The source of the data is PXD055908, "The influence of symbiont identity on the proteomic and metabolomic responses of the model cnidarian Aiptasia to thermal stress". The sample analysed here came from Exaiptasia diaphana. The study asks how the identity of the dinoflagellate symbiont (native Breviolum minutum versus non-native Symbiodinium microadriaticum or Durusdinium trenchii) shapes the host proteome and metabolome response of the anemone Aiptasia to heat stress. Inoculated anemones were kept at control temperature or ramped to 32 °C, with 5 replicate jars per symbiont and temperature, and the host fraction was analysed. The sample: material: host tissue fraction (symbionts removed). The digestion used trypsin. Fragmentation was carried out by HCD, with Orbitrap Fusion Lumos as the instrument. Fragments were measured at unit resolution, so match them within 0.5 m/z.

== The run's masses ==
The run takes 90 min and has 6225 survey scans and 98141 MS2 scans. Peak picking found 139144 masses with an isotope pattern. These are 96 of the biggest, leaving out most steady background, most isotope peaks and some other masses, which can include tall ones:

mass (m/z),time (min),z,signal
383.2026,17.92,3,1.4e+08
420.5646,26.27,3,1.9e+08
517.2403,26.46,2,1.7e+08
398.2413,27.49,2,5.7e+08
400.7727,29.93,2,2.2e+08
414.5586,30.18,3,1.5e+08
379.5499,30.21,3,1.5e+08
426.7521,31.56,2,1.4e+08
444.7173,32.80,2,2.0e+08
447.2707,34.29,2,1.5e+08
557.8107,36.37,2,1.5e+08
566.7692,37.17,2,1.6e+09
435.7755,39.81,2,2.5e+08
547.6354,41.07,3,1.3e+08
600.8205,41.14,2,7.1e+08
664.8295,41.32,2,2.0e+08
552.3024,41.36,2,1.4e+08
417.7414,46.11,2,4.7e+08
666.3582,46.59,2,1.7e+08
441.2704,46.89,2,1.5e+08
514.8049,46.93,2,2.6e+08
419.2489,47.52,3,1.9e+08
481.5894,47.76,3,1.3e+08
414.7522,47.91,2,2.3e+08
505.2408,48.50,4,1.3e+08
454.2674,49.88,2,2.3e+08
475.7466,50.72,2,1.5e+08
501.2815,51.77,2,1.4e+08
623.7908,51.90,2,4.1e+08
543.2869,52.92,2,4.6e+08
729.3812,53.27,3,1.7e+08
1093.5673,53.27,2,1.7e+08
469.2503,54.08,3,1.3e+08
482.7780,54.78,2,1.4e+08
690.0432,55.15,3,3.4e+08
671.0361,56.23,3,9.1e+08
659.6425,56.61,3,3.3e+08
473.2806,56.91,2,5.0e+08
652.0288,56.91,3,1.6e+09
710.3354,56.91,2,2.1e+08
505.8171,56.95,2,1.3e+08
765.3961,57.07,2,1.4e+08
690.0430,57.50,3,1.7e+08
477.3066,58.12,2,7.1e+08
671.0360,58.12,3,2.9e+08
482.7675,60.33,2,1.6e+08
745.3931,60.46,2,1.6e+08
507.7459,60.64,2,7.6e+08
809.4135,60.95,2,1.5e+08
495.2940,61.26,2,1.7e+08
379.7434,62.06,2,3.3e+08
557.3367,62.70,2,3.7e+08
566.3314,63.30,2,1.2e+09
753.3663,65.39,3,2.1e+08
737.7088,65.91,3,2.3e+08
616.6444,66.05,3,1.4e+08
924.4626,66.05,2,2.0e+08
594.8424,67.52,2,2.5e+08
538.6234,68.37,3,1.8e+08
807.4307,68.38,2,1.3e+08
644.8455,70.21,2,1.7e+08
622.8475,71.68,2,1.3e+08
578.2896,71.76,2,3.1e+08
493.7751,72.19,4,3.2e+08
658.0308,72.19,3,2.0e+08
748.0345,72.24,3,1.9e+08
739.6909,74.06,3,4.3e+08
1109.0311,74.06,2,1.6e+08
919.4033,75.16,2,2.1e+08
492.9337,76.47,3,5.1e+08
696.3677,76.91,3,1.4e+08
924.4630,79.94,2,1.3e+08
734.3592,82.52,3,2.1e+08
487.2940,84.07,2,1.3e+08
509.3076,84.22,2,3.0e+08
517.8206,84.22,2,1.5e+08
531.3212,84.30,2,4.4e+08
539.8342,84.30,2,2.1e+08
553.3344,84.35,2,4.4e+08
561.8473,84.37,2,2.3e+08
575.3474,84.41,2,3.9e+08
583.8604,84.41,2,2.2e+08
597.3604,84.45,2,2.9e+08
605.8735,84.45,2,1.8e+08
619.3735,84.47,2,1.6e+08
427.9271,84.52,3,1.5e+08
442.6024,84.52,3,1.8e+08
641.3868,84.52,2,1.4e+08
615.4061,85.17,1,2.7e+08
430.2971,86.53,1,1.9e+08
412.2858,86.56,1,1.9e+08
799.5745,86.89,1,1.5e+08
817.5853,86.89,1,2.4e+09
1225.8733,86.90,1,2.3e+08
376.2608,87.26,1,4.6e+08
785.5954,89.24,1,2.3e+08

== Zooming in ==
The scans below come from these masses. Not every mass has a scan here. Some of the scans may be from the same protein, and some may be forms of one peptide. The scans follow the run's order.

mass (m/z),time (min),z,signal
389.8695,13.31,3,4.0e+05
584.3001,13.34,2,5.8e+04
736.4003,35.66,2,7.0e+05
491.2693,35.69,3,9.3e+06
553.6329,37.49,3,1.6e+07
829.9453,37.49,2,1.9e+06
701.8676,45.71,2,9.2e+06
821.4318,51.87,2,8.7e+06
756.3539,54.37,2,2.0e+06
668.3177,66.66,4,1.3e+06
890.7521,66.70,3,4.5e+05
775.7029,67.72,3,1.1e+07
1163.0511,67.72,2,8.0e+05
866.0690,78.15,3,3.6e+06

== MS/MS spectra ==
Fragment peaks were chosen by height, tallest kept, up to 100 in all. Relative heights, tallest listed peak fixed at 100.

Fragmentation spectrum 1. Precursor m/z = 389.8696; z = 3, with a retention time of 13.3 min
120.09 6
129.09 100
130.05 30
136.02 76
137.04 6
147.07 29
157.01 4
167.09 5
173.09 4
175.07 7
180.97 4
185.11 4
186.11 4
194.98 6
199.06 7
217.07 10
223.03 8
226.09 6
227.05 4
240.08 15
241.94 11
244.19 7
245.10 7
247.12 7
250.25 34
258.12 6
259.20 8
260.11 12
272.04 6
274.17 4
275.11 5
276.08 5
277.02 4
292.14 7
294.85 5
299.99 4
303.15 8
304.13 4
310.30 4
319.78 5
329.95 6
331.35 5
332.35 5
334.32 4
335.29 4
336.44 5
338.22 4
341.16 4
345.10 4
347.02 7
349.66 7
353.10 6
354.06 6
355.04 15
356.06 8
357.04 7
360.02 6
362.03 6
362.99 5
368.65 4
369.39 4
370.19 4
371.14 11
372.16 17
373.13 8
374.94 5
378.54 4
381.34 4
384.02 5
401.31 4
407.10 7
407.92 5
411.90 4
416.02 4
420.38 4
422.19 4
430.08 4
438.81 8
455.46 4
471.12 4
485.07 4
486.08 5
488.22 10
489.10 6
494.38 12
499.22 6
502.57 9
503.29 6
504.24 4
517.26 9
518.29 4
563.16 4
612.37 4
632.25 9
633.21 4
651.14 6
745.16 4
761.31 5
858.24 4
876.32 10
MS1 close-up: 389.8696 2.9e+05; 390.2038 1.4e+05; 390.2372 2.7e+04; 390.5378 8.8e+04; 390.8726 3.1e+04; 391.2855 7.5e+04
First choice: YKDEDEKIK (firm, 99%)
Matched peaks:
| m/z | ion |
|---|---|
| 129.09 | y1-H2O |
| 136.02 | immonium Y |
| 250.25 | y4-H2O++ |
| 147.07 | y1 |
| 372.16 | y6-H2O++ |
| 260.11 | y2 |
| 371.14 | y3-NH3 |
| 876.32 | y7 |
| 632.25 | y5 |
| 517.26 | y4 |
| 292.14 | b2 |
| 407.10 | b3 |
| 651.14 | b5 |
| 761.31 | y6 |
| 518.29 | y4 iso1 |

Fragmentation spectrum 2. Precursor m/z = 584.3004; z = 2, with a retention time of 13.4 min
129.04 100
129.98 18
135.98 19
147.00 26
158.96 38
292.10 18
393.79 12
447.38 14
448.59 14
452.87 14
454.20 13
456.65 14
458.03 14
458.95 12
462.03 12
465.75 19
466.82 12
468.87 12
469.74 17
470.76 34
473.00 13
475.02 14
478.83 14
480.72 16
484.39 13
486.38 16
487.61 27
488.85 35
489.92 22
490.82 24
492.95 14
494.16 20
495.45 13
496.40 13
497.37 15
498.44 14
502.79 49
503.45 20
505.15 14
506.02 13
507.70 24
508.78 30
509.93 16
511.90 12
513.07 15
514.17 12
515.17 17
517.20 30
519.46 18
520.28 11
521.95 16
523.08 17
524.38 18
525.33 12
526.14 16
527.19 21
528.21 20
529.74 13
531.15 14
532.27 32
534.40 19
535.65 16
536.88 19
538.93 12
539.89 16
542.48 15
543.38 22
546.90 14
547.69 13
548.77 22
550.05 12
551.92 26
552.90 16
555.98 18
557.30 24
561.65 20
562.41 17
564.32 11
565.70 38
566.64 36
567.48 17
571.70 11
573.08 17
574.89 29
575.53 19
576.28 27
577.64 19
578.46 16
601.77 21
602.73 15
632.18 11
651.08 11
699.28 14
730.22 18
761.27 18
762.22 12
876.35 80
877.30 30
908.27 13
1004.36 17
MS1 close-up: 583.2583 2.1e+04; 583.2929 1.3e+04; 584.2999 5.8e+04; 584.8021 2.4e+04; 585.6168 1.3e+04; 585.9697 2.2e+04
The same neutral mass as scan 1, in a different charge state and at about the same time. The peaks in common include that scan's b2, b5, y1, y4, y5, y6 and y7.
First choice: YKDEDEKIK (good, 90%)
Matched peaks:
| m/z | ion |
|---|---|
| 129.04 | y1-H2O |
| 876.35 | y7 |
| 502.79 | y8++ |
| 517.20 | y4 |
| 877.30 | y7 iso1 |
| 147.00 | y1 |
| 761.27 | y6 |
| 292.10 | b2 |
| 1004.36 | y8 or b8-NH3 |
| 908.27 | b7 |
| 632.18 | y5 |
| 651.08 | b5 |

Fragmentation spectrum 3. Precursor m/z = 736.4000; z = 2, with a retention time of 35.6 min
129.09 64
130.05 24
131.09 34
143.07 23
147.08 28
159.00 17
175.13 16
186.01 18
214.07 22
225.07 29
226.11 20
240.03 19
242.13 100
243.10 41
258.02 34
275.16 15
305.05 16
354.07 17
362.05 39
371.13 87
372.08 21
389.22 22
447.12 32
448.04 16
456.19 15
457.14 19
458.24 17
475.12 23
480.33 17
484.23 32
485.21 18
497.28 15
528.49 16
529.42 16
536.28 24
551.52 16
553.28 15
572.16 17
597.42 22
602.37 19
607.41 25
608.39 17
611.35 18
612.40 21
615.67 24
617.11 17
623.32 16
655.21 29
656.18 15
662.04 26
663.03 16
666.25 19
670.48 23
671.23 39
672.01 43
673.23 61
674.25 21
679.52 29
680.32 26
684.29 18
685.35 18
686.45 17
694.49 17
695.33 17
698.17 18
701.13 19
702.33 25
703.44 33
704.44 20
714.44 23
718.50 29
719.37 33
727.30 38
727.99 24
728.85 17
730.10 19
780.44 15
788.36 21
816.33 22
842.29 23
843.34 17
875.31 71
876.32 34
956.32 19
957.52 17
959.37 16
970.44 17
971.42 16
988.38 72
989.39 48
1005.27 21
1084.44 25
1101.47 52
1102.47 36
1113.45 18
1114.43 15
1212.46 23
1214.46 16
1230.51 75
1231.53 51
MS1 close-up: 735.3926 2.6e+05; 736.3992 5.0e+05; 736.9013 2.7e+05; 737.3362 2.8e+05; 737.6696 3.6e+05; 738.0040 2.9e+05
First choice: IQEILSDHFNKK (firm, 99%)
Matched peaks:
| m/z | ion |
|---|---|
| 242.13 | b2 |
| 371.13 | b3 or y3-H2O |
| 1230.51 | y10 |
| 988.38 | y8 |
| 875.31 | y7 |
| 673.23 | y5 |
| 1101.47 | y9 |
| 1231.53 | y10 iso1 |
| 989.39 | y8 iso1 |
| 727.30 | prec-H2O++ |
| 1102.47 | y9 iso1 |
| 876.32 | y7 iso1 |
| 258.02 | y2-NH3 |
| 484.23 | b4 |
| 225.07 | b2-NH3 |
| 655.21 | y5-H2O |
| 147.08 | y1 |
| 1084.44 | y9-NH3 |
| 536.28 | y4 |
| 615.67 | y10++ |
| 389.22 | y3 |
| 214.07 | a2 |
| 788.36 | y6 |
| 674.25 | y5 iso1 |
| 666.25 | b6-H2O |
| 684.29 | b6 |
| 970.44 | y8-H2O |
| 354.07 | b3-NH3 |
| 275.16 | y2 |
| 656.18 | y5-H2O iso1 |
| 456.19 | a4 |

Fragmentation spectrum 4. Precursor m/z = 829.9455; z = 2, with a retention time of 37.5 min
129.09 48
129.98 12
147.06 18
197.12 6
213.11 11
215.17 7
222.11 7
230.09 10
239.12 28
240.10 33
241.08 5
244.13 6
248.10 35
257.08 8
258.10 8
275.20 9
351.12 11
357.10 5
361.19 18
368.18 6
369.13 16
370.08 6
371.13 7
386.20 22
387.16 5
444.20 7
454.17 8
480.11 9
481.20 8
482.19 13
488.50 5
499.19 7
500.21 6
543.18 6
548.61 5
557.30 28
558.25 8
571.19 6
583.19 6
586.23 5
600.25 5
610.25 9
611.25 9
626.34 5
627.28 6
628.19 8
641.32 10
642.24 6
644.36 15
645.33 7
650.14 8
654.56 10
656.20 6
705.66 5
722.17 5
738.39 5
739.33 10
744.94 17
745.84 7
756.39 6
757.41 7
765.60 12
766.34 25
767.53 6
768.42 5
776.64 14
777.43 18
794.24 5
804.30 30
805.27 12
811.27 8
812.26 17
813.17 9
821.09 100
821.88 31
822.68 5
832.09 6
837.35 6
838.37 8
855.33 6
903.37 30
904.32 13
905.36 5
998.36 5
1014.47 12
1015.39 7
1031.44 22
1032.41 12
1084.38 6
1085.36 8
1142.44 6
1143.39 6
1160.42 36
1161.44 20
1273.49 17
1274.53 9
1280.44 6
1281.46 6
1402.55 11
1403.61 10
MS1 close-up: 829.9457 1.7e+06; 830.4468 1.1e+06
First choice: QKEIEQVC[Carbamidomethyl]SPVITK (firm, 99%)
Matched peaks:
| m/z | ion |
|---|---|
| 821.09 | prec-H2O++ |
| 129.09 | y1-H2O |
| 1160.42 | y10 |
| 248.10 | y2 |
| 240.10 | b2-NH3 |
| 903.37 | y8 |
| 804.30 | y7 |
| 239.12 | b2-H2O |
| 557.30 | y5 |
| 386.20 | b3 |
| 1031.44 | y9 |
| 1161.44 | y10 iso1 |
| 361.19 | y3 |
| 147.06 | y1 |
| 1273.49 | y11 |
| 369.13 | b3-NH3 |
| 644.36 | y6 |
| 482.19 | b4-NH3 |
| 904.32 | y8 iso1 |
| 1032.41 | y9 iso1 |
| 1014.47 | y9-NH3 |
| 805.27 | y7 iso1 |
| 1402.55 | y12 |
| 1403.61 | y12 iso1 |
| 230.09 | y2-H2O |
| 739.33 | b6-NH3 |
| 610.25 | b5-H2O |
| 1274.53 | y11 iso1 |
| 838.37 | b7-NH3 |
| 1085.36 | b9-NH3 |
| 257.08 | b2 |
| 628.19 | b5 |
| 558.25 | y5 iso1 |
| 645.33 | y6 iso1 |
| 499.19 | b4 |
| 837.35 | b7-H2O |
| 1280.44 | b11-H2O |
| 756.39 | b6 |
| 1142.44 | y10-H2O |
| 627.28 | y6-NH3 |
| 370.08 | b3-NH3 iso1 |
| 855.33 | b7 |
| 368.18 | b3-H2O |
| 1084.38 | b9-H2O |
| 738.39 | b6-H2O |
| 626.34 | y6-H2O |
| 998.36 | b8-NH3 |
| 387.16 | b3 iso1 |

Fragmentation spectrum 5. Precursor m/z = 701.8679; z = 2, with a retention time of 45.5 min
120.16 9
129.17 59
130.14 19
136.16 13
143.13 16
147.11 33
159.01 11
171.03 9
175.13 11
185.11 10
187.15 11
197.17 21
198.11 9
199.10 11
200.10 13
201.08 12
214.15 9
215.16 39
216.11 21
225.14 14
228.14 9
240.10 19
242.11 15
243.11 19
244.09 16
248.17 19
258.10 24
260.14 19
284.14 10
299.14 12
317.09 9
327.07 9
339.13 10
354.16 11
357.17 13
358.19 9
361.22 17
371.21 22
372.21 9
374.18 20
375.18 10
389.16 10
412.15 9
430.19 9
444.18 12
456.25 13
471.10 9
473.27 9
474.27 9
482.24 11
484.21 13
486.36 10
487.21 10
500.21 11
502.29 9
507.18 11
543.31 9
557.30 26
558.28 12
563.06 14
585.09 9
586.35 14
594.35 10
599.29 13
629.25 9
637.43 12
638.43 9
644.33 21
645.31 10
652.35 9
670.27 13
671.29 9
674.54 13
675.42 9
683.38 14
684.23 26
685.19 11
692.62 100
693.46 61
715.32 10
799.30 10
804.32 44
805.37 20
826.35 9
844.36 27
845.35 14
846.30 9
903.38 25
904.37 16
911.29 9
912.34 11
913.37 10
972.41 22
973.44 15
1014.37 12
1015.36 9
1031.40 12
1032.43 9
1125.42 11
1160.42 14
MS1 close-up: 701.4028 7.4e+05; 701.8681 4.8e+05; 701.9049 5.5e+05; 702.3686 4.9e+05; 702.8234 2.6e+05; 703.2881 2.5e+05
Compared with scan 4, this peptide measures about 256.16 Da lighter. Recurring here: that scan's y1, y2, y3, y5, y6, y7 and y8. Shifted by that mass: that scan's b4 to 243.11 (b2 here), b6 to 500.21 (b4 here), b7 to 599.29 (b5 here).
First choice: EIEQVC[Carbamidomethyl]SPVITK (firm, 99%)
Matched peaks:
| m/z | ion |
|---|---|
| 692.62 | prec-H2O++ |
| 129.17 | y1-H2O |
| 804.32 | y7 |
| 215.16 | a2 |
| 147.11 | y1 |
| 557.30 | y5 |
| 903.38 | y8 |
| 644.33 | y6 |
| 805.37 | y7 iso1 |
| 243.11 | b2 |
| 248.17 | y2 |
| 361.22 | y3 |
| 904.37 | y8 iso1 |
| 225.14 | b2-H2O |
| 599.29 | b5 |
| 637.43 | y11++ |
| 558.28 | y5 iso1 |
| 354.16 | b3-H2O |
| 500.21 | b4 |
| 482.24 | b4-H2O |
| 645.31 | y6 iso1 |

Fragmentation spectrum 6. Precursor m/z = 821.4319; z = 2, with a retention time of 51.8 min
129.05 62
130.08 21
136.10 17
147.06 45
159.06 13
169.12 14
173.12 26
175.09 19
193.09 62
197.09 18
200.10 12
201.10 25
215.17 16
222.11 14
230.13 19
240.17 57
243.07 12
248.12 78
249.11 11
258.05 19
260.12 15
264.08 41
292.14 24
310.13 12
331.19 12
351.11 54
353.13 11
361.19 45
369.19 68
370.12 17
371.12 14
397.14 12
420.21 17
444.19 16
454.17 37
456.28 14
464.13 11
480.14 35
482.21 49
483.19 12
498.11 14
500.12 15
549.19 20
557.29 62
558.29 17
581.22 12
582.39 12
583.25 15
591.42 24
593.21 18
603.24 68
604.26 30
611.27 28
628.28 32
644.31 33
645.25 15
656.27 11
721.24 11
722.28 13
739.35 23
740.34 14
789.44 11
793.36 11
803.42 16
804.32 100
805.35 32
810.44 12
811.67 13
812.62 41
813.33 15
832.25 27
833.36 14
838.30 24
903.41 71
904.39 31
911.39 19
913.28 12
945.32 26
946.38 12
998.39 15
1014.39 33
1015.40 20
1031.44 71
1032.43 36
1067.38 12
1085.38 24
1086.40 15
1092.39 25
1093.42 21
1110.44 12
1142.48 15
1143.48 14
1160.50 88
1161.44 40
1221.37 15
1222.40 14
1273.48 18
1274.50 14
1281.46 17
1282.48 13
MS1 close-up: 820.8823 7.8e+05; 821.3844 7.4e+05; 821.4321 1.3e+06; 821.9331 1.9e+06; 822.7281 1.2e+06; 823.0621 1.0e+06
Against scan 4, this peptide measures about 17.03 Da lighter. The peaks in common include scan 4's y3, y5, y6, y7, y8, y9, y10 and y11. Shifted by that mass: scan 4's b2 to 240.17, b3 to 369.19, b4 to 482.21, b5 to 611.27, b6 to 739.35.
First choice: [Gln->pyro-Glu]-QKEIEQVC[Carbamidomethyl]SPVITK (firm, 99%)
Matched peaks:
| m/z | ion |
|---|---|
| 804.32 | y7 |
| 1160.50 | y10 |
| 248.12 | y2 |
| 903.41 | y8 |
| 1031.44 | y9 |
| 369.19 | b3 |
| 557.29 | y5 |
| 129.05 | y1-H2O |
| 240.17 | b2 |
| 351.11 | b3-H2O |
| 482.21 | b4 |
| 147.06 | y1 |
| 361.19 | y3 |
| 812.62 | prec-H2O++ |
| 1161.44 | y10 iso1 |
| 454.17 | a4 |
| 1032.43 | y9 iso1 |
| 644.31 | y6 |
| 805.35 | y7 iso1 |
| 904.39 | y8 iso1 |
| 611.27 | b5 |
| 838.30 | b7 |
| 1085.38 | b9 |
| 739.35 | b6 |
| 230.13 | y2-H2O |
| 593.21 | b5-H2O |
| 1273.48 | y11 |
| 558.29 | y5 iso1 |
| 1281.46 | b11 |
| 370.12 | b3 iso1 |
| 1086.40 | b9 iso1 |
| 998.39 | b8 |
| 645.25 | y6 iso1 |
| 583.25 | a5 |
| 1142.48 | y10-H2O |
| 222.11 | b2-H2O |
| 1274.50 | y11 iso1 |
| 740.34 | b6 iso1 |
| 1282.48 | b11 iso1 |
| 722.28 | b6-NH3 |
| 1067.38 | b9-H2O |
| 483.19 | b4 iso1 |
| 721.24 | b6-H2O |
| 464.13 | b4-H2O |

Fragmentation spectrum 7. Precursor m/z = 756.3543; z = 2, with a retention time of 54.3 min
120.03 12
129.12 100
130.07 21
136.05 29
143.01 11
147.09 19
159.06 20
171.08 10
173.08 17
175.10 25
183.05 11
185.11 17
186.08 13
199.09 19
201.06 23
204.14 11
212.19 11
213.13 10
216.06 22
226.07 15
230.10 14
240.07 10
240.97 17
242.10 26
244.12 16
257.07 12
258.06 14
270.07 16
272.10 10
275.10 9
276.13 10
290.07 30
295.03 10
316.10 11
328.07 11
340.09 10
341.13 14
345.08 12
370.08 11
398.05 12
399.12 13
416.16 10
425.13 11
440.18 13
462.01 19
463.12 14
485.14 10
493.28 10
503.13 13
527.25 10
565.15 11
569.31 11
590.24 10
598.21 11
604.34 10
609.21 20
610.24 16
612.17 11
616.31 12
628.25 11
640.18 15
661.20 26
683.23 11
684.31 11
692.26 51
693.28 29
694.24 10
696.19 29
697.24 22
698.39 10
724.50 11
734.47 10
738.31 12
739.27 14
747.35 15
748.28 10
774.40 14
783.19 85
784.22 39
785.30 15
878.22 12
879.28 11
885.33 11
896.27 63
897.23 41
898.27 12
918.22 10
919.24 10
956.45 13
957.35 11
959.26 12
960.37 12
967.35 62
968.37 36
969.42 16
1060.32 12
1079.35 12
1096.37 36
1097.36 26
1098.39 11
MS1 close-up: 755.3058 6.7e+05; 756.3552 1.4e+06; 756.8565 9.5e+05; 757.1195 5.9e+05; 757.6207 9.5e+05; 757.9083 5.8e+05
First choice: LSSQEALSSFGDDR (firm, 99%)
Matched peaks:
| m/z | ion |
|---|---|
| 783.19 | y7 |
| 896.27 | y8 |
| 967.35 | y9 |
| 897.23 | y8 iso1 |
| 784.22 | y7 iso1 |
| 1096.37 | y10 |
| 968.37 | y9 iso1 |
| 290.07 | y2 |
| 696.19 | y6 |
| 1097.36 | y10 iso1 |
| 175.10 | y1 |
| 201.06 | b2 |
| 609.21 | y5 |
| 462.01 | y4 |
| 173.08 | a2 |
| 270.07 | b3-H2O |
| 747.35 | prec-H2O++ |
| 399.12 | b4-NH3 |
| 398.05 | b4-H2O |
| 616.31 | b6 |
| 120.03 | immonium F |
| 183.05 | b2-H2O |
| 885.33 | b9-H2O |
| 598.21 | b6-H2O |
| 416.16 | b4 |
| 527.25 | b5-H2O |

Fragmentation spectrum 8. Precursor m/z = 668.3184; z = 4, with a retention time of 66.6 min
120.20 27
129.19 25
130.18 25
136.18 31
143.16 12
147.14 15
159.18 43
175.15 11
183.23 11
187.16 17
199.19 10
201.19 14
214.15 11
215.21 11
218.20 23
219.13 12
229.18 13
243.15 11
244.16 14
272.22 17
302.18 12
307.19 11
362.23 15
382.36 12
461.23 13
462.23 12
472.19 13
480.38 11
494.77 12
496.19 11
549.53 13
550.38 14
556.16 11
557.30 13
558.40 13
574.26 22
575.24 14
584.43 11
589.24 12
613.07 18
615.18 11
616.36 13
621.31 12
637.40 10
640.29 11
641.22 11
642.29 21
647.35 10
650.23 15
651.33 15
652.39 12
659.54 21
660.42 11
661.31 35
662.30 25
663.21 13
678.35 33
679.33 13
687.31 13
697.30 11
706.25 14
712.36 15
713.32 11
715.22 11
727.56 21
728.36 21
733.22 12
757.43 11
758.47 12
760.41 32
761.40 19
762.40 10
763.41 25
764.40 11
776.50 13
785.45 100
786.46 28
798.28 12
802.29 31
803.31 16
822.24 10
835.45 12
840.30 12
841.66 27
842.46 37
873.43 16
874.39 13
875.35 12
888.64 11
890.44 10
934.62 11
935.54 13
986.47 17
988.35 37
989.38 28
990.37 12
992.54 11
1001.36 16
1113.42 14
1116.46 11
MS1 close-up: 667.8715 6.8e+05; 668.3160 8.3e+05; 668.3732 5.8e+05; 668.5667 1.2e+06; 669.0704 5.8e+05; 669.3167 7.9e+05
First choice: C[Carbamidomethyl]KE[Carbamidomethyl]VIDWLDVNQSADKSEYDAK (tentative, 45%); or [Carbamidomethyl]-C[Carbamidomethyl]KEVIDWLDVNQSADKSEYDAK (speculative, 20%)
The peaks do not settle the modification site.
Matched peaks (top candidate):
| m/z | ion |
|---|---|
| 785.45 | y14++ |
| 159.18 | immonium W |
| 988.35 | b7 |
| 678.35 | y12++ |
| 802.29 | b6 |
| 136.18 | immonium Y |
| 989.38 | b7 iso1 |
| 218.20 | y2 |
| 574.26 | b4 |
| 803.31 | b6 iso1 |
| 712.36 | y6 |
| 147.14 | y1 |
| 1113.42 | y10 |
| 687.31 | b5 |
| 840.30 | y7 |
| 621.31 | y11++ |
| 494.77 | b7++ |
| 992.54 | y17++ |
| 715.22 | b11++ |
| 496.19 | y4 |

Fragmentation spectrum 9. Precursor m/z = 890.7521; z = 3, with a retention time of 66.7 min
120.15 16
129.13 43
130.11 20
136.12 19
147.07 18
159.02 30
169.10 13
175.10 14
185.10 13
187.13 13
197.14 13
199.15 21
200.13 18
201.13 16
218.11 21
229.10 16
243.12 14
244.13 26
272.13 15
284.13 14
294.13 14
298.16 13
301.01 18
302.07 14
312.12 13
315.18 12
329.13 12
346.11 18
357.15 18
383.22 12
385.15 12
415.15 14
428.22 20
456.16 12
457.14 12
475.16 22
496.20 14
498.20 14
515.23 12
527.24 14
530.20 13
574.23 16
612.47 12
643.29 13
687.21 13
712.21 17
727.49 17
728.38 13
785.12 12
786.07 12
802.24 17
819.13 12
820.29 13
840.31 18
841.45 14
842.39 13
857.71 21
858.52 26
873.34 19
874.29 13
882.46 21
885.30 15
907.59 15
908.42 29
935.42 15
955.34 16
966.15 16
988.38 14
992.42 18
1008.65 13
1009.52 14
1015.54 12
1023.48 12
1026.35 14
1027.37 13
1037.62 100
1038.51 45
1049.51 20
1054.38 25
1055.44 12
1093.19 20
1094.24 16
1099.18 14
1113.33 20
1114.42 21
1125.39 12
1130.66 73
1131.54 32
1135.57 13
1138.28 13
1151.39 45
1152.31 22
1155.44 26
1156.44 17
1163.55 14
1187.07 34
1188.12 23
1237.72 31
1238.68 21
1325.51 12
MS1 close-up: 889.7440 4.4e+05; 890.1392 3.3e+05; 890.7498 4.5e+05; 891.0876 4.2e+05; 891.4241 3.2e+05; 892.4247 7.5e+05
First choice: [Carbamidomethyl]-C[Carbamidomethyl]KEVIDWLDVNQSADKSEYDAK (fair, 65%)
Matched peaks:
| m/z | ion |
|---|---|
| 129.13 | y1-H2O |
| 159.02 | immonium W |
| 858.52 | b14++ |
| 475.16 | b3 |
| 218.11 | y2 or b1 |
| 1113.33 | y10 |
| 136.12 | immonium Y |
| 346.11 | b2 |
| 840.31 | y7 |
| 147.07 | y1 |
| 992.42 | y17++ |
| 802.24 | b6 |
| 712.21 | y6 |
| 574.23 | b4 |
| 955.34 | y8 |
| 988.38 | b7 |
| 496.20 | y4 |
| 1026.35 | y9 |
| 687.21 | b5 |
| 457.14 | b3-H2O |
| 329.13 | b2-NH3 |
| 1023.48 | b17++ |
| 315.18 | y3-H2O |

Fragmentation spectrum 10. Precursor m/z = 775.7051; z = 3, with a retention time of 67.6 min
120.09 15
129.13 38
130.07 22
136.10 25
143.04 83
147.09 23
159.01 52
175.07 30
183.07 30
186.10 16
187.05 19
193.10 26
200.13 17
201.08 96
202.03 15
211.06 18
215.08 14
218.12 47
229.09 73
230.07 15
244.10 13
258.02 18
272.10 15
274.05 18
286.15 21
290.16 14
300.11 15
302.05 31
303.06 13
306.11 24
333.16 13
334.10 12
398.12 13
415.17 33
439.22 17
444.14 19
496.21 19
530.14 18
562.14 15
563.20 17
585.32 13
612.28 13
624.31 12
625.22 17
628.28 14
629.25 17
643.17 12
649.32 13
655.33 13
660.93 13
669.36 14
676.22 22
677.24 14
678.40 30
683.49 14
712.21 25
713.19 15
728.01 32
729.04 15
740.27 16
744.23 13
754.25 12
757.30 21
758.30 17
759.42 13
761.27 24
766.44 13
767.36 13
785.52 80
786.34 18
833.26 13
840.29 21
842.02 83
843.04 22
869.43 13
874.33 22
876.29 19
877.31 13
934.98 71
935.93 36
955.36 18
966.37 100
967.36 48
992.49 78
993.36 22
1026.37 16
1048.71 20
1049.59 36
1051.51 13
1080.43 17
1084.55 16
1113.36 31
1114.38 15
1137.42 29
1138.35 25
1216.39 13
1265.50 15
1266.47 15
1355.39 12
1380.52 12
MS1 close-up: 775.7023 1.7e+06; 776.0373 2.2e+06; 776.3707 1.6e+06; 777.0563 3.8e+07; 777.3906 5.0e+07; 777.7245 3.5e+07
First choice: EVIDWLDVNQSADKSEYDAK (firm, 99%)
Matched peaks:
| m/z | ion |
|---|---|
| 201.08 | a2 |
| 842.02 | y15++ |
| 785.52 | y14++ |
| 992.49 | y17++ |
| 229.09 | b2 |
| 934.98 | y16++ |
| 159.01 | immonium W |
| 218.12 | y2 |
| 129.13 | y1-H2O |
| 728.01 | y13++ |
| 1113.36 | y10 |
| 678.40 | y12++ |
| 712.21 | y6 |
| 136.10 | immonium Y |
| 147.09 | y1 |
| 840.29 | y7 |
| 496.21 | y4 |
| 211.06 | b2-H2O |
| 955.36 | y8 |
| 625.22 | y5 |
| 200.13 | y2-H2O |
| 439.22 | b4-H2O |
| 1026.37 | y9 |
| 1084.55 | b9 |
| 1114.38 | y10 iso1 |
| 713.19 | y6 iso1 |
| 333.16 | y3 |
| 643.17 | b5 |
| 1355.39 | y12 |

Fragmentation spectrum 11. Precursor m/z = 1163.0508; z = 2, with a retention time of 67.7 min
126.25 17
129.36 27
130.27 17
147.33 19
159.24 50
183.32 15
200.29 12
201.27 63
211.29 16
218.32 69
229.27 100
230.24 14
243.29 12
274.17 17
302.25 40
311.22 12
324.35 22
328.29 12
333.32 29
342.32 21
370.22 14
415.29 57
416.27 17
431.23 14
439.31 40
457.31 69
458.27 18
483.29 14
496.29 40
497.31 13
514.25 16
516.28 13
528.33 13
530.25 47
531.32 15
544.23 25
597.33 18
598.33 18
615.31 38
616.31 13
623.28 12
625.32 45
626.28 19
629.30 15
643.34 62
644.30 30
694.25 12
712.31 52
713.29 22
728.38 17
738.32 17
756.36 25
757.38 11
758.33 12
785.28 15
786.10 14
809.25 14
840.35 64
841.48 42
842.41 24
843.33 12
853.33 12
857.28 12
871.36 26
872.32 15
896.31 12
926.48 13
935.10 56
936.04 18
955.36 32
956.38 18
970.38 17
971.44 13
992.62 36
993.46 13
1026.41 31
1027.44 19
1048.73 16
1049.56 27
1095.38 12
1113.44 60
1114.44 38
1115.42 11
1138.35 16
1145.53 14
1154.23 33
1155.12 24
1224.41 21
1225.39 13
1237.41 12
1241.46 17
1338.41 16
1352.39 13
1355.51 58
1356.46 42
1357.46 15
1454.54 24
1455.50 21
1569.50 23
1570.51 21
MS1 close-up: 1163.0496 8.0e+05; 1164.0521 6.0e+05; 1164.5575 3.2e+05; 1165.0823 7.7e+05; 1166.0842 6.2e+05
Same neutral mass as scan 10, at another charge and at about the same time. Recurring here: that scan's y6, y7, y8, y9, y10, y12, y16++ and y17++.
First choice: EVIDWLDVNQSADKSEYDAK (firm, 99%)
Matched peaks:
| m/z | ion |
|---|---|
| 229.27 | b2 |
| 218.32 | y2 |
| 457.31 | b4 |
| 840.35 | y7 |
| 201.27 | a2 |
| 643.34 | b5 |
| 1113.44 | y10 |
| 1355.51 | y12 |
| 935.10 | y16++ |
| 712.31 | y6 |
| 159.24 | immonium W |
| 625.32 | y5 |
| 1356.46 | y12 iso1 |
| 841.48 | y7 iso1 |
| 496.29 | y4 |
| 439.31 | b4-H2O |
| 1114.44 | y10 iso1 |
| 615.31 | a5 |
| 992.62 | y17++ |
| 1154.23 | prec-H2O++ |
| 955.36 | y8 |
| 1026.41 | y9 |
| 644.30 | b5 iso1 |
| 333.32 | y3 |
| 871.36 | b7 |
| 756.36 | b6 |
| 1454.54 | y13 |
| 324.35 | b3-H2O |
| 713.29 | y6 iso1 |
| 342.32 | b3 |
| 1455.50 | y13 iso1 |
| 147.33 | y1 |
| 626.28 | y5 iso1 |
| 1027.44 | y9 iso1 |
| 458.27 | b4 iso1 |
| 956.38 | y8 iso1 |
| 738.32 | b6-H2O |
| 970.38 | b8 |
| 1241.46 | y11 |
| 872.32 | b7 iso1 |
| 971.44 | b8 iso1 |
| 497.31 | y4 iso1 |
| 694.25 | y6-H2O |
| 853.33 | b7-H2O |
| 757.38 | b6 iso1 |

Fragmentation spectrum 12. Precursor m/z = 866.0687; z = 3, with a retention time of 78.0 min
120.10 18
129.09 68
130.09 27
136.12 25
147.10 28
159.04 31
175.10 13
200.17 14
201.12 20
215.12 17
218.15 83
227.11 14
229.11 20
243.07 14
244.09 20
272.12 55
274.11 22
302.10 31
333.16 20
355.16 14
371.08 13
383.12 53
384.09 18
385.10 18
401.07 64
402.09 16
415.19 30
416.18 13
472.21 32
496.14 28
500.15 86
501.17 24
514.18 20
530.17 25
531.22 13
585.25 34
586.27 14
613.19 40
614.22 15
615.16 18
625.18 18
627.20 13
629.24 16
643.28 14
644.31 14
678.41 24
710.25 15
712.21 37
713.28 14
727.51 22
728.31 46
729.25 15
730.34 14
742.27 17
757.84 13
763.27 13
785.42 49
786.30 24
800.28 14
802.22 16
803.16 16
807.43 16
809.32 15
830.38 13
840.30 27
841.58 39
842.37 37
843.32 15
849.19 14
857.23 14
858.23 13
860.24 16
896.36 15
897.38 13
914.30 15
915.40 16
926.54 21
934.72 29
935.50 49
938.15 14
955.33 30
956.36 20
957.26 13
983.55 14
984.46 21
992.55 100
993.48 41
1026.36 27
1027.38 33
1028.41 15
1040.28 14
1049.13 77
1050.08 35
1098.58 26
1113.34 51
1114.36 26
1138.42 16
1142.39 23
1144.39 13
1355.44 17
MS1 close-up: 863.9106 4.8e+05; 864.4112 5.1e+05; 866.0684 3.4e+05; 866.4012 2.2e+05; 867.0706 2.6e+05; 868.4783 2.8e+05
Against scan 10, the neutral mass is about 271.09 Da heavier. Recurring here: that scan's y6, y7, y8, y9, y10, y14++, y15++ and y17++. Moved by the same mass: that scan's b2 to 500.15 (b4 here), b5 to 914.30 (b7 here).
First choice: C[Pyro-carbamidomethyl]KEVIDWLDVNQSADKSEYDAK (fair, 75%)
Matched peaks:
| m/z | ion |
|---|---|
| 992.55 | y17++ |
| 500.15 | b4 |
| 218.15 | y2 |
| 1049.13 | y18++ |
| 129.09 | y1-H2O |
| 401.07 | b3 |
| 272.12 | b2 |
| 1113.34 | y10 |
| 785.42 | y14++ |
| 728.31 | b6 or y13++ |
| 613.19 | b5 |
| 841.58 | y15++ |
| 712.21 | y6 |
| 585.25 | a5 |
| 1027.38 | b8 |
| 159.04 | immonium W |
| 955.33 | y8 |
| 147.10 | y1 |
| 496.14 | y4 |
| 1026.36 | y9 |
| 840.30 | y7 |
| 1098.58 | y19++ |
| 1114.36 | y10 iso1 |
| 136.12 | immonium Y |
| 678.41 | y12++ or b11++ |
| 501.17 | b4 iso1 |
| 1142.39 | b9 |
| 956.36 | y8 iso1 |
| 514.18 | b8++ or y9++ |
| 244.09 | a2 |
| 333.16 | y3 |
| 201.12 | b3++ or y2-NH3 |
| 625.18 | y5 |
| 1355.44 | y12 or b11 |
| 742.27 | b12++ |
| 860.24 | prec-H2O+++ |
| 402.09 | b3 iso1 |
| 614.22 | b5 iso1 |
| 914.30 | b7 |
| 896.36 | b7-H2O |
| 710.25 | b6-H2O |
| 1028.41 | b8 iso1 |
| 713.28 | y6 iso1 |

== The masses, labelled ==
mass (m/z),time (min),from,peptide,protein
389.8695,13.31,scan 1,YKDEDEKIK,Heat shock protein 70 (A0A913Y9W6)
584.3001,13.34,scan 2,YKDEDEKIK,Heat shock protein 70 (A0A913Y9W6)
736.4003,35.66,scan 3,IQEILSDHFNKK,Heat shock protein 70 (A0A913Y9W6)
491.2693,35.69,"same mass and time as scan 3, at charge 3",IQEILSDHFNKK,Heat shock protein 70 (A0A913Y9W6)
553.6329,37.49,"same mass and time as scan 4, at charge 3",QKEIEQVC[Carbamidomethyl]SPVITK,Heat shock protein 70 (A0A913Y9W6)
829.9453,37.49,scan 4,QKEIEQVC[Carbamidomethyl]SPVITK,Heat shock protein 70 (A0A913Y9W6)
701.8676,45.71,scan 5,EIEQVC[Carbamidomethyl]SPVITK,Heat shock protein 70 (A0A913Y9W6)
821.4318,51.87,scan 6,[Gln->pyro-Glu]-QKEIEQVC[Carbamidomethyl]SPVITK,Heat shock protein 70 (A0A913Y9W6)
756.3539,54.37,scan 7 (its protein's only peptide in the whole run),LSSQEALSSFGDDR,Uncharacterized protein (A0A913YFW5) (rests on one peptide)
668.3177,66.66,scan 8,C[Carbamidomethyl]KE[Carbamidomethyl]VIDWLDVNQSADKSEYDAK (only a guess),"Heat shock protein 70 (A0A913Y9W6), if the peptide is right"
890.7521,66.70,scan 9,[Carbamidomethyl]-C[Carbamidomethyl]KEVIDWLDVNQSADKSEYDAK (uncertain),"Heat shock protein 70 (A0A913Y9W6), if the peptide is right"
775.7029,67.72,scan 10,EVIDWLDVNQSADKSEYDAK,Heat shock protein 70 (A0A913Y9W6)
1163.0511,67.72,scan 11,EVIDWLDVNQSADKSEYDAK,Heat shock protein 70 (A0A913Y9W6)
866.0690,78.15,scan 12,C[Pyro-carbamidomethyl]KEVIDWLDVNQSADKSEYDAK (uncertain),"Heat shock protein 70 (A0A913Y9W6), if the peptide is right"

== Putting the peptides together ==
- Scans 1, 2, 3, 4, 5, 6, 10 and 11: 5 peptides of Heat shock protein 70 (A0A913Y9W6). These scans cover residues 346-357, 525-533 and 576-609 of its 649 residues. Scans 8, 9 and 12 may belong here too.